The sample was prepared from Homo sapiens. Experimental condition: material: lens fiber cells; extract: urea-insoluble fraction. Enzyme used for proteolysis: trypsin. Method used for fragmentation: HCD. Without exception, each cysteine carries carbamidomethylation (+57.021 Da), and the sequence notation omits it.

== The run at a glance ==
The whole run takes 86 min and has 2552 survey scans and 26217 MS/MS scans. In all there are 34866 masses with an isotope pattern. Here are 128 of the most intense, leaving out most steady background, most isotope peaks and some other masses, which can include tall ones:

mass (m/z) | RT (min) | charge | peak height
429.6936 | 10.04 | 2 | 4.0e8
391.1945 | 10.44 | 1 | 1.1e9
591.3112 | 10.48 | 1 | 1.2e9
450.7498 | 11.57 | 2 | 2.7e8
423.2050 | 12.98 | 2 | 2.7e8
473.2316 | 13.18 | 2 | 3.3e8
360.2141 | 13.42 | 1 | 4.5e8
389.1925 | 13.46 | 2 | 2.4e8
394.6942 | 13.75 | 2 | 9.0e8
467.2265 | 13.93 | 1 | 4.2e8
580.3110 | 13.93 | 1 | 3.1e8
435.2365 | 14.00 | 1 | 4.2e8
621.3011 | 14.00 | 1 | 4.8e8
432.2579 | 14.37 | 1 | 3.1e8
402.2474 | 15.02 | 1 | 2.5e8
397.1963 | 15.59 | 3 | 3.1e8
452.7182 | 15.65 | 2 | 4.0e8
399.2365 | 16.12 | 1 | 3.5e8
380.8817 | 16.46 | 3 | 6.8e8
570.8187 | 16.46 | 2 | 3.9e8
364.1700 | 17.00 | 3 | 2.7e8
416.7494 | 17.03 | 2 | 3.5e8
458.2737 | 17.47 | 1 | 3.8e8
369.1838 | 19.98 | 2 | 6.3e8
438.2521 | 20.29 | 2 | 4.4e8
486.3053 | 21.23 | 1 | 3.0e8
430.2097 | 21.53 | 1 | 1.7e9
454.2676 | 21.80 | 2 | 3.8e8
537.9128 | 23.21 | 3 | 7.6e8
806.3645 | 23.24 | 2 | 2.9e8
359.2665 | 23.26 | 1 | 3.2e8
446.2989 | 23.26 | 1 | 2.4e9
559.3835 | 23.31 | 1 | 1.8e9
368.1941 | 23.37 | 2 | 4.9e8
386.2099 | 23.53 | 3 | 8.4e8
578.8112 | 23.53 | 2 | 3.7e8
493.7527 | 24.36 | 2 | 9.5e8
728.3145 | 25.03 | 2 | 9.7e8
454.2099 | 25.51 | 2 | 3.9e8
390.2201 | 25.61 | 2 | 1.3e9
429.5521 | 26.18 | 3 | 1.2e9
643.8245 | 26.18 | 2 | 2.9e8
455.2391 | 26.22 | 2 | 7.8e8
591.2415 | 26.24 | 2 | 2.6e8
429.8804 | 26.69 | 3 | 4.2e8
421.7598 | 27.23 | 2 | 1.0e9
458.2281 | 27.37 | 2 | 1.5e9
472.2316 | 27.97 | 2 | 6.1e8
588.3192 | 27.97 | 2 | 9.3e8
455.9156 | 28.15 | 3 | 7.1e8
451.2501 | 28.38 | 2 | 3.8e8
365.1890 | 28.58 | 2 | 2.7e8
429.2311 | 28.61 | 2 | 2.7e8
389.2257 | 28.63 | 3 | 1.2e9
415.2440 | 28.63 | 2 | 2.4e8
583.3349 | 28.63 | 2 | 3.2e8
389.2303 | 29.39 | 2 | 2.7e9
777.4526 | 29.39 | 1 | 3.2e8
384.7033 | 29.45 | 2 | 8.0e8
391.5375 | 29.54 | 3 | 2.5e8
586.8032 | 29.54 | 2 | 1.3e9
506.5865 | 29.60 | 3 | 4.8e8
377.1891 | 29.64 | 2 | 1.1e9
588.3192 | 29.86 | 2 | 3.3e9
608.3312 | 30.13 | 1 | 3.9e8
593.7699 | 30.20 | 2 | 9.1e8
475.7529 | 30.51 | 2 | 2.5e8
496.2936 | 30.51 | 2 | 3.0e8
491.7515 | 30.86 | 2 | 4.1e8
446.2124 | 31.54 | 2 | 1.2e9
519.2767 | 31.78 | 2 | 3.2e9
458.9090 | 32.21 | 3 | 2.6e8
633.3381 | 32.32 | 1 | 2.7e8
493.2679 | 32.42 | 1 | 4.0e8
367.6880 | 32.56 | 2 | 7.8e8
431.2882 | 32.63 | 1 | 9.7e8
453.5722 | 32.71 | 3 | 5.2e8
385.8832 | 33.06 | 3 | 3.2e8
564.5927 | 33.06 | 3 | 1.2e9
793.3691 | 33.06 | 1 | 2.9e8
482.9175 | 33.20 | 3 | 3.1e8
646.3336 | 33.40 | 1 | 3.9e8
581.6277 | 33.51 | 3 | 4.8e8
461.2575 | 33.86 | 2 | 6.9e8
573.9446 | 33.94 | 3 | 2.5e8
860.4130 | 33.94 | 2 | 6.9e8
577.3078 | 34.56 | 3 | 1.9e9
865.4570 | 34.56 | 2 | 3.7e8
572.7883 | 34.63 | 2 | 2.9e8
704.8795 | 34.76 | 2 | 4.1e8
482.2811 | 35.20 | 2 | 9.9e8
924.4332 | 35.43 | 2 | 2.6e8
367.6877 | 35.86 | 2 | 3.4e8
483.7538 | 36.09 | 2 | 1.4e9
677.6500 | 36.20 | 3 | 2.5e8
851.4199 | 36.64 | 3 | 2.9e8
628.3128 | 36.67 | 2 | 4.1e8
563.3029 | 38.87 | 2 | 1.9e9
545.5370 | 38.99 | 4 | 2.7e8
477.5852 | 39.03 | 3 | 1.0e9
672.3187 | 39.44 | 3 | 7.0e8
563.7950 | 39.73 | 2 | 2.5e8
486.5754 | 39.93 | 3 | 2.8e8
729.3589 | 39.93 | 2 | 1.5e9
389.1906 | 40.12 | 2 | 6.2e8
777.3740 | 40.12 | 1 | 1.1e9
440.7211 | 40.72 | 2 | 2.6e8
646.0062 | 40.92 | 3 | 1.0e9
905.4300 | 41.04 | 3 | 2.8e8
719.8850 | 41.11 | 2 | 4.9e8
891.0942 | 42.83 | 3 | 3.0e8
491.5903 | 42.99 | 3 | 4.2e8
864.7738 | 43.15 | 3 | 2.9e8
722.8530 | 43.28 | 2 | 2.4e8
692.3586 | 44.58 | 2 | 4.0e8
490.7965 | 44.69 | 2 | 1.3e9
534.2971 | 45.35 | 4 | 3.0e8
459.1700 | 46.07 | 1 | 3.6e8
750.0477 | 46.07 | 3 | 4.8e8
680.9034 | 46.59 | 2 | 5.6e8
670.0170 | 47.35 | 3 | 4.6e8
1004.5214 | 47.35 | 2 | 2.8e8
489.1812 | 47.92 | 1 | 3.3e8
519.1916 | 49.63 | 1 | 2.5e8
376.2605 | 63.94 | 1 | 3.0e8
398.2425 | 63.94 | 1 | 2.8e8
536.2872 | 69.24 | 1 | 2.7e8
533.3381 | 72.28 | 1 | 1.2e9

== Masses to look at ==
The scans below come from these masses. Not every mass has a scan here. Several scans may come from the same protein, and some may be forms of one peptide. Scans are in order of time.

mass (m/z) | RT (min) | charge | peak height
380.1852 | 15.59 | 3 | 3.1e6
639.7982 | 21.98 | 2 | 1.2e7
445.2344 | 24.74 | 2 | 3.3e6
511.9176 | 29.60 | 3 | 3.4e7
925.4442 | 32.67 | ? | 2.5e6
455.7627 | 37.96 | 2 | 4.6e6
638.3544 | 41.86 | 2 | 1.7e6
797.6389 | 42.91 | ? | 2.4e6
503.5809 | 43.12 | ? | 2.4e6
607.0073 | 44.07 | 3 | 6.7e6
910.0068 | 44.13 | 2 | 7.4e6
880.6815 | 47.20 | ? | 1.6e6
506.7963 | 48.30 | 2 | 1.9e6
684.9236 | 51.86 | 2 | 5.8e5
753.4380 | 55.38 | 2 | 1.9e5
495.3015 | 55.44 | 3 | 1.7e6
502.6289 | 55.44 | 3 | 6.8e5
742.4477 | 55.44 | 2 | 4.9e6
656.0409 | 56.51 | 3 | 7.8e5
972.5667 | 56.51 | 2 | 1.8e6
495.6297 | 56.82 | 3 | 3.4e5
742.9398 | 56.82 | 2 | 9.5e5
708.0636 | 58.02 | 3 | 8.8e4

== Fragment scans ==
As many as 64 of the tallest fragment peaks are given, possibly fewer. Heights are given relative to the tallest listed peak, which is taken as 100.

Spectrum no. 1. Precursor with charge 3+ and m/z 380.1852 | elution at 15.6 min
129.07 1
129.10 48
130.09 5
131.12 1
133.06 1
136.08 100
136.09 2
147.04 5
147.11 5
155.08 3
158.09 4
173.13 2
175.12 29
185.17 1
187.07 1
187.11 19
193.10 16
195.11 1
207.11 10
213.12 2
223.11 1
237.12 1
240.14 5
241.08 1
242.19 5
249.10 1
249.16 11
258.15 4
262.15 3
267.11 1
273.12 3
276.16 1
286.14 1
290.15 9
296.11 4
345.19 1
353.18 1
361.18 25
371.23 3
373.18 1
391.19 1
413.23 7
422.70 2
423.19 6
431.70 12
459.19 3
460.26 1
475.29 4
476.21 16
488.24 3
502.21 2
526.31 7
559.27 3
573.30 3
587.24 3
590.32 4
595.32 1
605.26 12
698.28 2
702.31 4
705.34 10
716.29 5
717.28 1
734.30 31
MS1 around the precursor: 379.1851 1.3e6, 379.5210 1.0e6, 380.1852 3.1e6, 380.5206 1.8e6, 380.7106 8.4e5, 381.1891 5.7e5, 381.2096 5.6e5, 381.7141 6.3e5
Annotated peaks: 175.12 y1 +R, 290.15 y2 +N[Deamidated], 361.18 y3 +A, 476.21 y4 +D, 605.26 y5 +E, 734.30 y6 +E, 431.70 y7 2+ +K, 488.24 y8 2+ +L, 158.09 y1-NH3, 273.12 y2-NH3, 459.19 y4-NH3, 587.24 y5-H2O, 716.29 y6-H2O, 717.28 y6-NH3, 422.70 y7-H2O 2+, 423.19 y7-NH3 2+, 249.16 a2, 187.07 internal-DA, 240.14 internal-KE-H2O, 242.19 internal-LK, 258.15 internal-KE, 371.23 internal-LKE, 136.08 imm(Y)
Best hit: YLKEEDAN[Deamidated]R
Estimated confidence: confident

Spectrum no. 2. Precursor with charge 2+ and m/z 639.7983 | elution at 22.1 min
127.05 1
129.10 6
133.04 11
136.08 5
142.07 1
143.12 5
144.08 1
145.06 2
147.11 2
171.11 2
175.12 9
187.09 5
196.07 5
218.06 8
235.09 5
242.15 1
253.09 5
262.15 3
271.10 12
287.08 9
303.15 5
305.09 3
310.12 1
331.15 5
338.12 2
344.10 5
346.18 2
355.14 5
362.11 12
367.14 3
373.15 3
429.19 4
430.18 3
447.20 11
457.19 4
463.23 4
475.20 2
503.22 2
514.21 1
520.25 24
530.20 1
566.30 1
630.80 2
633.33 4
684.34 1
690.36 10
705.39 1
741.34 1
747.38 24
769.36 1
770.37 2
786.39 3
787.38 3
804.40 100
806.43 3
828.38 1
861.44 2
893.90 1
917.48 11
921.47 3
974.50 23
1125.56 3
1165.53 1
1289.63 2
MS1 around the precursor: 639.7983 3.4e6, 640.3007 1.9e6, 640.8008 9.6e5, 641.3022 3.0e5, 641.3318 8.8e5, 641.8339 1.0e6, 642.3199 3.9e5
Annotated peaks: 175.12 y1 +R, 262.15 y2 +S, 463.23 y5 +GGS, 520.25 y6 +G, 633.33 y7 +I, 690.36 y8 +G, 747.38 y9 +G, 804.40 y10 +G, 917.48 y11 +I, 974.50 y12 +G, 145.06 b2 +GS, 305.09 b3 +C, 362.11 b4 +G, 475.20 b5 +I, 503.22 y6-NH3, 786.39 y10-H2O, 787.38 y10-NH3, 127.05 b2-H2O, 287.08 b3-H2O, 344.10 b4-H2O, 457.19 b5-H2O, 514.21 b6-H2O, 741.34 b9-H2O, 447.20 a5, 630.80 precursor-H2O 2+, 143.12 internal-GI-CO, 171.11 internal-GI, 218.06 internal-CG, 331.15 internal-CGI, 133.04 imm(C(cam))
Best hit: GSCGIGGGIGGGSSR
Estimated confidence: confident

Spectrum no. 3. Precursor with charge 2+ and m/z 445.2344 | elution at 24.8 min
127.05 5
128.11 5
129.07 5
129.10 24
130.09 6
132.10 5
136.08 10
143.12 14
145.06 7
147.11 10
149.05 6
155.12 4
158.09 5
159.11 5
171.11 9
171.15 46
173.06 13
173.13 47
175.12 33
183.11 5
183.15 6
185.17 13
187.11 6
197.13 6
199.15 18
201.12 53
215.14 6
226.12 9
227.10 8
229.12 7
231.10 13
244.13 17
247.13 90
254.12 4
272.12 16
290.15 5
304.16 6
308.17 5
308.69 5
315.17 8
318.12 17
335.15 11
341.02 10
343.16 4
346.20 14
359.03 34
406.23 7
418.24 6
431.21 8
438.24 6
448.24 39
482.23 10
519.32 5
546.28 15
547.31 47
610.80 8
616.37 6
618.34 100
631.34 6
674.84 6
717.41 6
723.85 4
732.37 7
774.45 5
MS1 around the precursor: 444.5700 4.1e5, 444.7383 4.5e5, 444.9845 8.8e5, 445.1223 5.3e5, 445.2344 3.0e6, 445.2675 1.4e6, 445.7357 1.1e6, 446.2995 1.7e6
Annotated peaks: 175.12 y1 +R, 335.15 y2 +C, 448.24 y3 +I, 547.31 y4 +V, 618.34 y5 +A, 717.41 y6 +V, 173.06 b2 +DG, 272.12 b3 +V, 343.16 b4 +A, 158.09 y1-NH3, 318.12 y2-NH3, 431.21 y3-NH3, 254.12 b3-H2O, 145.06 a2, 244.13 a3, 315.17 a4
Best hit: DGVAVICR
Estimated confidence: confident

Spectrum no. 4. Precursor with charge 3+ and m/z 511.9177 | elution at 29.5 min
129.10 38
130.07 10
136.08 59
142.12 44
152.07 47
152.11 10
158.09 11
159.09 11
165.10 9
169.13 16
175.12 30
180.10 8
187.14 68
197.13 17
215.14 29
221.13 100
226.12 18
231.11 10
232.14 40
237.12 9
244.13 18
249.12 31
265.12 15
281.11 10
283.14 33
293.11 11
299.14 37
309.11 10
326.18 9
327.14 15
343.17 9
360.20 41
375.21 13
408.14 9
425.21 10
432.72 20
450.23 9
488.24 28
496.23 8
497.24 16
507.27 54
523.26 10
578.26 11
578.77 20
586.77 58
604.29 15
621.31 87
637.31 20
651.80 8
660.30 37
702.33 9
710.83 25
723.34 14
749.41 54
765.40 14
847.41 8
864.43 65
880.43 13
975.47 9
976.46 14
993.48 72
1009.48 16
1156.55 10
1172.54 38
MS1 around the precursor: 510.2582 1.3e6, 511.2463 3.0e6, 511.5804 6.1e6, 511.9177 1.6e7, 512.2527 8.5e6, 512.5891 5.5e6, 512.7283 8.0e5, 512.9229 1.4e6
Annotated peaks: none made
Best hit: no peptide assigned

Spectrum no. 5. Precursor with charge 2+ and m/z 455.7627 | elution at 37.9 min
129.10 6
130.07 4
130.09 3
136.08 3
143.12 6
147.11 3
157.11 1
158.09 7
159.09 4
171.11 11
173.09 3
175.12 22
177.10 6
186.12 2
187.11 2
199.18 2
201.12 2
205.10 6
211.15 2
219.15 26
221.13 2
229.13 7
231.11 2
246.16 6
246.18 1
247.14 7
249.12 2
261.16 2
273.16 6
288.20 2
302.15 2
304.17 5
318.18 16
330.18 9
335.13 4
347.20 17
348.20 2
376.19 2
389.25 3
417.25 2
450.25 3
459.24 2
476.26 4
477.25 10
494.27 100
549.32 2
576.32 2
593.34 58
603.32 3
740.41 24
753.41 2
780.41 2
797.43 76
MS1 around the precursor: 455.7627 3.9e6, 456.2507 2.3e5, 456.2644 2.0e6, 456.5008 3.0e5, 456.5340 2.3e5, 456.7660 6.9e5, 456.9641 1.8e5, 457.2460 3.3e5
Annotated peaks: 175.12 y1 +R, 246.16 y2 +A, 347.20 y3 +T, 494.27 y4 +F, 593.34 y5 +V, 740.41 y6 +F, 797.43 y7 +G, 171.11 b2 +LG, 318.18 b3 +F, 417.25 b4 +V, 157.11 y1-H2O, 158.09 y1-NH3, 229.13 y2-NH3, 330.18 y3-NH3, 476.26 y4-H2O, 477.25 y4-NH3, 576.32 y5-NH3, 780.41 y7-NH3, 143.12 a2, 389.25 a4, 173.09 internal-TA, 177.10 internal-GF-CO, 205.10 internal-GF, 219.15 internal-FV-CO, 221.13 internal-FT-CO, 231.11 internal-FT-H2O, 247.14 internal-FV, 249.12 internal-FT, 304.17 internal-GFV
Best hit: LGFVFTAR
Estimated confidence: confident

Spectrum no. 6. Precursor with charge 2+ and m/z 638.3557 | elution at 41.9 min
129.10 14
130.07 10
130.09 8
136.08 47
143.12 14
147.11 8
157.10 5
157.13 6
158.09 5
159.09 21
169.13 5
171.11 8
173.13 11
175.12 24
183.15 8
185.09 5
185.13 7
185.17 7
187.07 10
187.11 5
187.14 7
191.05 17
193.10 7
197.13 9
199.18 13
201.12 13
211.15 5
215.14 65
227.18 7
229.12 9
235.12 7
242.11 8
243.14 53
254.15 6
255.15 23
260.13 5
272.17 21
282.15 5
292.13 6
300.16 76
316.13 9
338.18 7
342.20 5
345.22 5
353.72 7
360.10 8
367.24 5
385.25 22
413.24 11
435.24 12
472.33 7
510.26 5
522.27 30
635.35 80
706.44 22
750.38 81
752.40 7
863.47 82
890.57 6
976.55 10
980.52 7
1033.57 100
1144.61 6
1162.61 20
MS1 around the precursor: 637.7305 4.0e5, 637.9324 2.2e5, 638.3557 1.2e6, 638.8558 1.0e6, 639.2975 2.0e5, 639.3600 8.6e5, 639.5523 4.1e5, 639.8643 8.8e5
Annotated peaks: 175.12 y1 +R, 272.17 y2 +P, 435.24 y3 +Y, 522.27 y4 +S, 635.35 y5 +L, 750.38 y6 +D, 863.47 y7 +L, 976.55 y8 +L, 1033.57 y9 +G, 1162.61 y10 +E, 243.14 b2 +LE, 300.16 b3 +G, 413.24 b4 +L, 158.09 y1-NH3, 255.15 y2-NH3, 1144.61 y10-H2O, 282.15 b3-H2O, 215.14 a2, 385.25 a4, 143.12 internal-GL-CO, 171.11 internal-GL, 173.13 internal-LS-CO, 187.07 internal-EG, 199.18 internal-LL-CO, 201.12 internal-LS, 227.18 internal-LL, 229.12 internal-LD, 342.20 internal-LLD, 136.08 imm(Y)
Best hit: LEGLLDLSYPR
Estimated confidence: confident

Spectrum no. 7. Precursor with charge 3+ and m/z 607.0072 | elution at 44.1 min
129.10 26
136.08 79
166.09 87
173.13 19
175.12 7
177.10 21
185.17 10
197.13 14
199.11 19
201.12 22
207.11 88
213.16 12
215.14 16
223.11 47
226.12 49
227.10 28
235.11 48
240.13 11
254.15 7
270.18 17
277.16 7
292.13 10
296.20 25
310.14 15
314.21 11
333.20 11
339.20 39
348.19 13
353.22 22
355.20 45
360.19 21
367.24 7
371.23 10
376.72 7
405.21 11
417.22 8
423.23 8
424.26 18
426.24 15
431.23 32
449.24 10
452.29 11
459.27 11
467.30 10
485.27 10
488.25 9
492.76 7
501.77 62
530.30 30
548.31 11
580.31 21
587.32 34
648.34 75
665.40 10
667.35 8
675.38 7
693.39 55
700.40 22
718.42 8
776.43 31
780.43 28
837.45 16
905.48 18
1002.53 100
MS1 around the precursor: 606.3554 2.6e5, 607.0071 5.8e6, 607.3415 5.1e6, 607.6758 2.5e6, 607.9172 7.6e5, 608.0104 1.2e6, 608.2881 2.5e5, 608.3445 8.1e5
Annotated peaks: 166.09 y1 +F, 223.11 y2 +G, 310.14 y3 +S, 423.23 y4 +I, 648.34 y6 +PQ, 776.43 y7 +K, 905.48 y8 +E, 1002.53 y9 +P, 501.77 y9 2+, 235.11 b2 +AY, 348.19 b3 +L, 449.24 b4 +T, 548.31 b5 +V, 718.42 b7 +LG, 292.13 y3-H2O, 405.21 y4-H2O, 492.76 y9-H2O 2+, 431.23 b4-H2O, 530.30 b5-H2O, 700.40 b7-H2O, 207.11 a2, 173.13 internal-TV-CO, 185.17 internal-VL-CO, 197.13 internal-VP, 199.11 internal-PE-CO, 201.12 internal-TV, 213.16 internal-VL, 215.14 internal-LT, 226.12 internal-PQ, 227.10 internal-PE, 254.15 internal-GVP, 270.18 internal-VLG, 277.16 internal-YL, 296.20 internal-LTV-H2O, 314.21 internal-LTV, 339.20 internal-PQI, 355.20 internal-PEK, 367.24 internal-LGVP, 371.23 internal-TVLG, 426.24 internal-PQIS, 467.30 internal-KPQI, 580.31 internal-PEKPQ, 693.39 internal-PEKPQI, 136.08 imm(Y)
Best hit: AYLTVLGVPEKPQISGF
Estimated confidence: confident

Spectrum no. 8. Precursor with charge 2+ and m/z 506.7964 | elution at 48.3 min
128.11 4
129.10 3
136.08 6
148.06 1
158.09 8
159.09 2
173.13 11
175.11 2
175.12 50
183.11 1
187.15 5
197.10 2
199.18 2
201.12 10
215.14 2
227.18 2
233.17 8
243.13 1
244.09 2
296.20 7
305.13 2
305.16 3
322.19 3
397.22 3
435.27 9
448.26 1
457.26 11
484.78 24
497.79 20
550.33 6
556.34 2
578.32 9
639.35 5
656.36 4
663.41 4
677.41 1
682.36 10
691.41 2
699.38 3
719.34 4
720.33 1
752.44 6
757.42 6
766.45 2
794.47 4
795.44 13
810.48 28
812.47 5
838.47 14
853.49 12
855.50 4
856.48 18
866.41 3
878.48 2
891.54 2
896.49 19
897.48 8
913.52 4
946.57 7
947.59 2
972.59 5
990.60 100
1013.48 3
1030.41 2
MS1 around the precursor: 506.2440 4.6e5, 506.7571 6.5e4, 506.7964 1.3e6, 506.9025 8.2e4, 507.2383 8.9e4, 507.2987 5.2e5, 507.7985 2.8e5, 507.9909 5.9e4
Annotated peaks: 175.12 y1 +R, 322.19 y2 +F, 435.27 y3 +L, 699.38 y5 +LE[Cation:Na], 812.47 y6 +I, 913.52 y7 +T, 457.26 y7 2+, 201.12 b2 +VT, 578.32 b5 +ILE[Cation:Na], 691.41 b6 +L, 838.47 b7 +F, 158.09 y1-NH3, 305.16 y2-NH3, 682.36 y5-NH3, 795.44 y6-NH3, 896.49 y7-NH3, 448.26 y7-H2O 2+, 183.11 b2-H2O, 296.20 b3-H2O, 173.13 a2, 550.33 a5, 663.41 a6, 810.48 a7, 497.79 precursor-H2O 2+, 187.15 internal-TI-CO, 199.18 internal-IL-CO, 215.14 internal-TI, 227.18 internal-IL
Best hit: VTILELFR, carrying a sodium ion in place of a proton (+21.982 Da) at an undetermined site
Estimated confidence: fairly confident

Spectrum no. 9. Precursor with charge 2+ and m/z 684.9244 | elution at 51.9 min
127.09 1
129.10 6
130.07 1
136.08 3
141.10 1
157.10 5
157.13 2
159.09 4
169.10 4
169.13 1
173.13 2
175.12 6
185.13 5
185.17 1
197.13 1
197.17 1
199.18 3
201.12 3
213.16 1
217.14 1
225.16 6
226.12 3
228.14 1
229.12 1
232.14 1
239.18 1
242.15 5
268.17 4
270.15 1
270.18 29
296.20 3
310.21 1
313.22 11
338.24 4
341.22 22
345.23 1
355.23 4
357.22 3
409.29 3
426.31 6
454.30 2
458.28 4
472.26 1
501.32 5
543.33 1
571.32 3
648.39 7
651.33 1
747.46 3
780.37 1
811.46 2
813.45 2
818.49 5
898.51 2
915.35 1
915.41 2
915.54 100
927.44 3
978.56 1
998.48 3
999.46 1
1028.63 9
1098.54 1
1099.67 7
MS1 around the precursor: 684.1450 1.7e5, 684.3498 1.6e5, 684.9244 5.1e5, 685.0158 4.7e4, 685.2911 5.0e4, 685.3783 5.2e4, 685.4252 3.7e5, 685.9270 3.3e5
Annotated peaks: 175.12 y1 +R, 232.14 y2 +G, 345.23 y3 +L, 501.32 y5 +GV, 648.39 y6 +F, 747.46 y7 +V, 818.49 y8 +A, 915.54 y9 +P, 458.28 y9 2+, 1028.63 y10 +L, 1099.67 y11 +A, 157.10 b2 +GV, 270.18 b3 +L, 341.22 b4 +A, 454.30 b5 +L, 898.51 y9-NH3, 129.10 a2, 313.22 a4, 426.31 a5, 141.10 internal-PA-CO, 157.13 internal-LA-CO, 169.10 internal-PA, 185.13 internal-LA, 185.17 internal-VL-CO, 213.16 internal-VL, 268.17 internal-PAV, 472.26 internal-PAVFG, 571.32 internal-PAVFGV
Best hit: GVLALPAVFGVLGR
Estimated confidence: confident

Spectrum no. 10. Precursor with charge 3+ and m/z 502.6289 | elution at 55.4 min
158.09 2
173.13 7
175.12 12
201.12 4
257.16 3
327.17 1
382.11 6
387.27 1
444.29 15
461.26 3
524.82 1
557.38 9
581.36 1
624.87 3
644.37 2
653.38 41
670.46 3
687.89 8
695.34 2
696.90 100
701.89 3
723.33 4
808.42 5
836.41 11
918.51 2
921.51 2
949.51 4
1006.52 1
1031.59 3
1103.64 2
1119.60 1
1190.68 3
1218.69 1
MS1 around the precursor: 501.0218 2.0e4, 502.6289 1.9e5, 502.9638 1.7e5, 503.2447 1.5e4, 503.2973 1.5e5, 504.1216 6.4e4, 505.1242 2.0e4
Annotated peaks: 175.12 y1 +R, 387.27 y3 +LV, 444.29 y4 +G, 557.38 y5 +I, 670.46 y6 +L, 524.82 y9 2+ +LNE[Cation:Na], 581.36 y10 2+ +I, 624.87 y11 2+ +S, 653.38 y12 2+ +G, 696.90 y13 2+ +S, 201.12 b2 +IS, 836.41 b8, 949.51 b9 +L, 1119.60 b11 +IG, 158.09 y1-NH3, 257.16 y2-NH3, 918.51 y8-NH3, 1031.59 y9-NH3, 644.37 y12-H2O 2+, 687.89 y13-H2O 2+, 327.17 b4-H2O, 173.13 a2, 808.42 a8, 921.51 a9
Best hit: ISGSILNELIGLVR with a sodium ion in place of a proton (+21.982 Da); the site is not settled
Estimated confidence: fairly confident

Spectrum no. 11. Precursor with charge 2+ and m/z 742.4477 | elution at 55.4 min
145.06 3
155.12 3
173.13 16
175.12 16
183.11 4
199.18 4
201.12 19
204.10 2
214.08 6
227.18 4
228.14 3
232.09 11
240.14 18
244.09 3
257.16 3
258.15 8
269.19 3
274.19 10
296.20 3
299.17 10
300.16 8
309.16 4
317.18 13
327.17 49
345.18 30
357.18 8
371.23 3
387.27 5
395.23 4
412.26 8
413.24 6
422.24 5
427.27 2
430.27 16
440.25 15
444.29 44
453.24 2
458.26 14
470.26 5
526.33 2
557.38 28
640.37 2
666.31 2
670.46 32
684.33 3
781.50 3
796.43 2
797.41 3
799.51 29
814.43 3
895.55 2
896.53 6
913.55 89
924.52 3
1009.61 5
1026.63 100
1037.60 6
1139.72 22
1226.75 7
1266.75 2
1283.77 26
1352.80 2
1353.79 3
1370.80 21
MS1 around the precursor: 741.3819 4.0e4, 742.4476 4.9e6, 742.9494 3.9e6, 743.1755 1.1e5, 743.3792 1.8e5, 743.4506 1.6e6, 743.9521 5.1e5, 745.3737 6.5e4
Compared with scan 10, the neutral mass is about 21.98 Da lighter. Recurring here: scan 10's b2, y1, y3, y4, y5 and y6. Moved by the same mass: that scan's b8 to 814.43.
Annotated peaks: 175.12 y1 +R, 274.19 y2 +V, 387.27 y3 +L, 444.29 y4 +G, 557.38 y5 +I, 670.46 y6 +L, 799.51 y7 +E, 913.55 y8 +N, 1026.63 y9 +L, 1139.72 y10 +I, 1226.75 y11 +S, 1283.77 y12 +G, 1370.80 y13 +S, 201.12 b2 +IS, 258.15 b3 +G, 345.18 b4 +S, 458.26 b5 +I, 814.43 b8 +LNE, 257.16 y2-NH3, 427.27 y4-NH3, 781.50 y7-H2O, 896.53 y8-NH3, 1009.61 y9-NH3, 1266.75 y12-NH3, 1352.80 y13-H2O, 183.11 b2-H2O, 240.14 b3-H2O, 327.17 b4-H2O, 440.25 b5-H2O, 796.43 b8-H2O, 797.41 b8-NH3, 173.13 a2, 317.18 a4, 430.27 a5, 145.06 internal-SG, 199.18 internal-IL-CO, 214.08 internal-SGS-H2O, 227.18 internal-IL, 228.14 internal-LN, 232.09 internal-SGS, 244.09 internal-NE, 357.18 internal-LNE, 371.23 internal-GSIL, 413.24 internal-ELIG, 470.26 internal-ILNE, 1353.79 y13-H2O isotope
Best hit: ISGSILNELIGLVR
Estimated confidence: confident

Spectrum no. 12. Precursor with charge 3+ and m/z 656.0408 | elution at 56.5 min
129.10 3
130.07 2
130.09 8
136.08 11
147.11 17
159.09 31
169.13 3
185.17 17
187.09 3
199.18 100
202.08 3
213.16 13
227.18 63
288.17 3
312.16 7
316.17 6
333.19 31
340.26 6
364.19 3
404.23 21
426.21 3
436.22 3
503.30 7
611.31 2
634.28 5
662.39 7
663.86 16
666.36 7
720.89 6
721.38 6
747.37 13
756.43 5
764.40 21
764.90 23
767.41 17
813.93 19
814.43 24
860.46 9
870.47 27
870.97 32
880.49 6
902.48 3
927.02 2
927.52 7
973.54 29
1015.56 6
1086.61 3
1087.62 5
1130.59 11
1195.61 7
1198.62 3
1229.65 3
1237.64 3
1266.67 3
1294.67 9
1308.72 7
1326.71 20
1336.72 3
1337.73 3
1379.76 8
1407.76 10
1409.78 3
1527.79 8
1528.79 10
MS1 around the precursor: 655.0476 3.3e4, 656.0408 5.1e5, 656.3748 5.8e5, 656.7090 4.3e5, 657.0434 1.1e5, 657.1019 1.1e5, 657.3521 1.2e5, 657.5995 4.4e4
Annotated peaks: 147.11 y1 +K, 333.19 y2 +W, 404.23 y3 +A, 503.30 y4 +V, 666.36 y5 +Y, 767.41 y6 +T, 880.49 y7 +L, 1130.59 y9 +D[Cation:Na]I, 1229.65 y10 +V, 1326.71 y11 +P, 663.86 y11 2+, 720.89 y12 2+ +N, 1527.79 y13 +S, 764.40 y13 2+, 813.93 y14 2+ +V, 870.47 y15 2+ +I, 927.02 y16 2+ +L, 227.18 b2 +LL, 340.26 b3 +I, 973.54 b9, 1086.61 b10 +I, 129.10 y1-H2O, 130.09 y1-NH3, 316.17 y2-NH3, 199.18 a2, 185.17 internal-IV-CO, 202.08 internal-SN, 213.16 internal-IV, 364.19 internal-D[Cation:Na]IL, 136.08 imm(Y), 159.09 imm(W), 764.90 y13 2+ isotope, 814.43 y14 2+ isotope, 870.97 y15 2+ isotope, 1528.79 y13 isotope
Best hit: LLIVSNPVDILTYVAWK plus a sodium ion in place of a proton (+21.982 Da), site not determined
Estimated confidence: leaning
Could also be: LIIVSNPVDILTYVAWK plus a sodium ion in place of a proton (+21.982 Da), site not determined - doubtful
Mass alone cannot separate the I and L versions.

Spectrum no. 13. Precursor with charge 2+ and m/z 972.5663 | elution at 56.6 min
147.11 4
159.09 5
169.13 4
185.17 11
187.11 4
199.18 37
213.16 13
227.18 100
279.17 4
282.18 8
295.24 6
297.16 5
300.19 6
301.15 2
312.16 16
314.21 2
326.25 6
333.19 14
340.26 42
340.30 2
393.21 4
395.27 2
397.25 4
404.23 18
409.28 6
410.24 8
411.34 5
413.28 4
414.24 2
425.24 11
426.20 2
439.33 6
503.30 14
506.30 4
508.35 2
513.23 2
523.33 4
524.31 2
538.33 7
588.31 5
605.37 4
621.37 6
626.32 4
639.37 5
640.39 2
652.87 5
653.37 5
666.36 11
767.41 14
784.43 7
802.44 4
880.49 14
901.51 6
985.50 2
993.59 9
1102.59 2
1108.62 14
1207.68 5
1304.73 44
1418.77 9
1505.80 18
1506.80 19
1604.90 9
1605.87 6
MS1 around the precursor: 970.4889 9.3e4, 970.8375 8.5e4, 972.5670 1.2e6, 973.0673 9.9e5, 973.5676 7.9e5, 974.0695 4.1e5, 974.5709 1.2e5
Annotated peaks: 147.11 y1 +K, 333.19 y2 +W, 404.23 y3 +A, 503.30 y4 +V, 666.36 y5 +Y, 767.41 y6 +T, 880.49 y7 +L, 993.59 y8 +I, 1108.62 y9 +D, 1207.68 y10 +V, 1304.73 y11 +P, 652.87 y11 2+, 1418.77 y12 +N, 1505.80 y13 +S, 227.18 b2 +LL, 340.26 b3 +I, 439.33 b4 +V, 508.35 b5-H2O, 199.18 a2, 411.34 a4, 185.17 internal-IV-CO, 187.11 internal-VS, 213.16 internal-IV, 282.18 internal-IVS-H2O, 300.19 internal-IVS, 301.15 internal-VSN, 312.16 internal-PVD, 326.25 internal-LIV, 413.28 internal-LIVS, 414.24 internal-IVSN, 425.24 internal-PVDI, 426.20 internal-NPVD, 538.33 internal-PVDIL, 639.37 internal-PVDILT, 159.09 imm(W), 653.37 y11 2+ isotope, 1506.80 y13 isotope
Best hit: LLIVSNPVDILTYVAWK
Estimated confidence: fairly confident

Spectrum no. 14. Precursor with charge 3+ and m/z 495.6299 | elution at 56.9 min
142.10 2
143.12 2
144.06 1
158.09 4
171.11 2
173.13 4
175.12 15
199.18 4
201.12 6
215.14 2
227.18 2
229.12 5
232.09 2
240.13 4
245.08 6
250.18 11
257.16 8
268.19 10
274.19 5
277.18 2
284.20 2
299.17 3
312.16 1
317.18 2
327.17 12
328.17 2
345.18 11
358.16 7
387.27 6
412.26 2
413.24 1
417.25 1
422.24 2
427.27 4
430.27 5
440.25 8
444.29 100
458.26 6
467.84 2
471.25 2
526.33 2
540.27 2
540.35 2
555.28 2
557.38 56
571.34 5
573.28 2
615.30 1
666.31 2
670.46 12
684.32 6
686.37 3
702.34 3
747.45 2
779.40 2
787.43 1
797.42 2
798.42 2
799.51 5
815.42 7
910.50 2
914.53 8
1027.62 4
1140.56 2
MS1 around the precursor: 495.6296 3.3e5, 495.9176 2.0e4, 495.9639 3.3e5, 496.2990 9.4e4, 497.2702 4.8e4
Compared with scan 11, the neutral mass is about 0.99 Da heavier. Recurring here: scan 11's b5, y1, y2, y3, y4, y5, y6 and y7. Shifted by that mass: that scan's b8 to 815.42, y8 to 914.53, y9 to 1027.62.
Annotated peaks: 175.12 y1 +R, 274.19 y2 +V, 387.27 y3 +L, 444.29 y4 +G, 557.38 y5 +I, 670.46 y6 +L, 799.51 y7 +E, 914.53 y8 +N[Deamidated], 1027.62 y9 +L, 201.12 b2 +IS, 345.18 b4 +GS, 458.26 b5 +I, 571.34 b6 +L, 686.37 b7 +N[Deamidated], 815.42 b8 +E, 158.09 y1-NH3, 257.16 y2-NH3, 427.27 y4-NH3, 540.35 y5-NH3, 240.13 b3-H2O, 327.17 b4-H2O, 440.25 b5-H2O, 797.42 b8-H2O, 910.50 b9-H2O, 173.13 a2, 317.18 a4, 430.27 a5, 787.43 a8, 143.12 internal-IG-CO, 171.11 internal-IG, 199.18 internal-IL-CO, 227.18 internal-IL, 229.12 internal-LN[Deamidated], 232.09 internal-SGS, 245.08 internal-N[Deamidated]E, 284.20 internal-LIG, 358.16 internal-LN[Deamidated]E, 413.24 internal-ELIG, 471.25 internal-ILN[Deamidated]E
Best hit: ISGSILN[Deamidated]ELIGLVR
Estimated confidence: confident

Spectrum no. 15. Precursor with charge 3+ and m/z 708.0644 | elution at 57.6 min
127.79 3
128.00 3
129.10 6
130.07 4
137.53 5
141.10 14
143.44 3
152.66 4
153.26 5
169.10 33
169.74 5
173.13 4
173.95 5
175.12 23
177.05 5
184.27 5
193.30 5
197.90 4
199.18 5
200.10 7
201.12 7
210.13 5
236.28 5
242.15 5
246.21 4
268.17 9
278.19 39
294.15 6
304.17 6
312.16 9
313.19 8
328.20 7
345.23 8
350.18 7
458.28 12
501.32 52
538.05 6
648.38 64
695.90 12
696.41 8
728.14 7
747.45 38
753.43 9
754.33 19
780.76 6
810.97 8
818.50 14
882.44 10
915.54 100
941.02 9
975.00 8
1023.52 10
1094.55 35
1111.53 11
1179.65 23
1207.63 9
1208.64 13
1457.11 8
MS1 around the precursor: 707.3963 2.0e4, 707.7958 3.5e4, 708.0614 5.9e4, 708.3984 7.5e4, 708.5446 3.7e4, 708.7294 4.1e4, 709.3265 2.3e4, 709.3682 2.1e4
Compared with scan 9, the neutral mass is about 753.34 Da heavier. The peaks in common include scan 9's y1, y3, y5, y6, y7, y8, y9 and y9 2+. Shifted by that mass: scan 9's b3 to 1023.52 (b10 here), b4 to 1094.55 (b11 here), b5 to 1207.63 (b12 here).
Annotated peaks: 175.12 y1 +R, 345.23 y3 +LG, 501.32 y5 +GV, 648.38 y6 +F, 747.45 y7 +V, 818.50 y8 +A, 915.54 y9 +P, 458.28 y9 2+, 753.43 y15 2+, 941.02 y18 2+ +FDL, 242.15 b3 +AAV, 754.33 b7, 1023.52 b10 +GVL, 1094.55 b11 +A, 1207.63 b12 +L, 328.20 y3-NH3, 141.10 internal-PA-CO, 169.10 internal-PA, 268.17 internal-PAV, 304.17 internal-VFG, 1208.64 b12 isotope
Best hit: AAVFDLDGVLALPAVFGVLGR with a sodium ion in place of a proton (+21.982 Da) (unlocalised)
Estimated confidence: fairly confident

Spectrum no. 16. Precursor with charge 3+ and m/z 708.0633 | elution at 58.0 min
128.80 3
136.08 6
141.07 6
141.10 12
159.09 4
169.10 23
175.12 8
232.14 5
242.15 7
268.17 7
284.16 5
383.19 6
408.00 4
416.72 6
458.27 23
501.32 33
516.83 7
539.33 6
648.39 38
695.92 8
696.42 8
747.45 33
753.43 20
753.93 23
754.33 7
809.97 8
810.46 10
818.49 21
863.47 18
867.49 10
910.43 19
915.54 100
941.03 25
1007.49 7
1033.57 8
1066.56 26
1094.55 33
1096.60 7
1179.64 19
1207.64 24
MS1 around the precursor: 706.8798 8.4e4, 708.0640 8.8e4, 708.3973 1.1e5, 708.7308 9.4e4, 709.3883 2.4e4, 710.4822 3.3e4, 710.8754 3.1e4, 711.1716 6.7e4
The same precursor as scan 15 and at about the same time. The peaks in common include scan 15's y5, y6, y7, y8, y9, y9 2+, y15 2+ and y18 2+.
Annotated peaks: 175.12 y1 +R, 232.14 y2 +G, 501.32 y5 +GVL, 648.39 y6 +F, 747.45 y7 +V, 818.49 y8 +A, 915.54 y9 +P, 458.27 y9 2+, 753.43 y15 2+, 809.97 y16 2+ +L, 867.49 y17 2+ +D, 941.03 y18 2+ +F, 242.15 b3 +AAV, 910.43 b9, 1094.55 b11 +LA, 1207.64 b12 +L, 1066.56 a11, 1179.64 a12, 141.10 internal-PA-CO, 169.10 internal-PA, 268.17 internal-PAV, 753.93 y15 2+ isotope
Best hit: AAVFDLDGVLALPAVFGVLGR and a sodium ion in place of a proton (+21.982 Da), position not fixed by the fragments
Estimated confidence: fairly confident

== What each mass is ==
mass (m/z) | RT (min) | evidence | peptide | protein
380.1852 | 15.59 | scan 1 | YLKEEDAN[Deamidated]R | CADM2
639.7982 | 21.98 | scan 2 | GSCGIGGGIGGGSSR | KRT16 (or a close relative), a contaminant
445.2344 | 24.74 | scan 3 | DGVAVICR | CADM2
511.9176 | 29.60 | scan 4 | unassigned | -
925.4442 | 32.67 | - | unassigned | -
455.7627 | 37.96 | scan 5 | LGFVFTAR | ATP8A2
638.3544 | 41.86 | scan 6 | LEGLLDLSYPR | CMTM7
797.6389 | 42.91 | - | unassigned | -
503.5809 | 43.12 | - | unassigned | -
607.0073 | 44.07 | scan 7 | AYLTVLGVPEKPQISGF | CADM2
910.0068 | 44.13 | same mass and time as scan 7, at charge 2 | AYLTVLGVPEKPQISGF | CADM2
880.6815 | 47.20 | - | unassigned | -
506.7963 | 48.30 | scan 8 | VTILELFR + a sodium ion in place of a proton (+21.982 Da) (site open) | SLC2A1
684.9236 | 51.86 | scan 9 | GVLALPAVFGVLGR | EPHX2
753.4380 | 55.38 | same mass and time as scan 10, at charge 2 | ISGSILNELIGLVR + a sodium ion in place of a proton (+21.982 Da) (site open) | CAND1
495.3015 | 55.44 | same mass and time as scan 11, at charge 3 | ISGSILNELIGLVR | CAND1
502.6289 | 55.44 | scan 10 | ISGSILNELIGLVR + a sodium ion in place of a proton (+21.982 Da) (site open) | CAND1
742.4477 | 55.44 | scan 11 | ISGSILNELIGLVR | CAND1
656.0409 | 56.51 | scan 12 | LLIVSNPVDILTYVAWK, carrying a sodium ion in place of a proton (+21.982 Da) at an undetermined site (I or L uncertain) | LDHA (or a close relative)
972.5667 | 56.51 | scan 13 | LLIVSNPVDILTYVAWK | LDHA (or a close relative)
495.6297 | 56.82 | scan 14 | ISGSILN[Deamidated]ELIGLVR | CAND1
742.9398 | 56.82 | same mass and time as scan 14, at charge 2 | ISGSILN[Deamidated]ELIGLVR | CAND1
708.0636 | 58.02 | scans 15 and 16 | AAVFDLDGVLALPAVFGVLGR with a sodium ion in place of a proton (+21.982 Da); the site is not settled | EPHX2

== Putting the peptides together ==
- Scans 1, 3 and 7: 3 peptides of Cell adhesion molecule 2 (CADM2, Q8N3J6). These scans cover residues 116-132, 171-179 and 197-204 of its 435 residues.
- Scans 9, 15 and 16: 2 peptides of Bifunctional epoxide hydrolase 2 (EPHX2, P34913). These scans cover residues 5-25 of its 555 residues.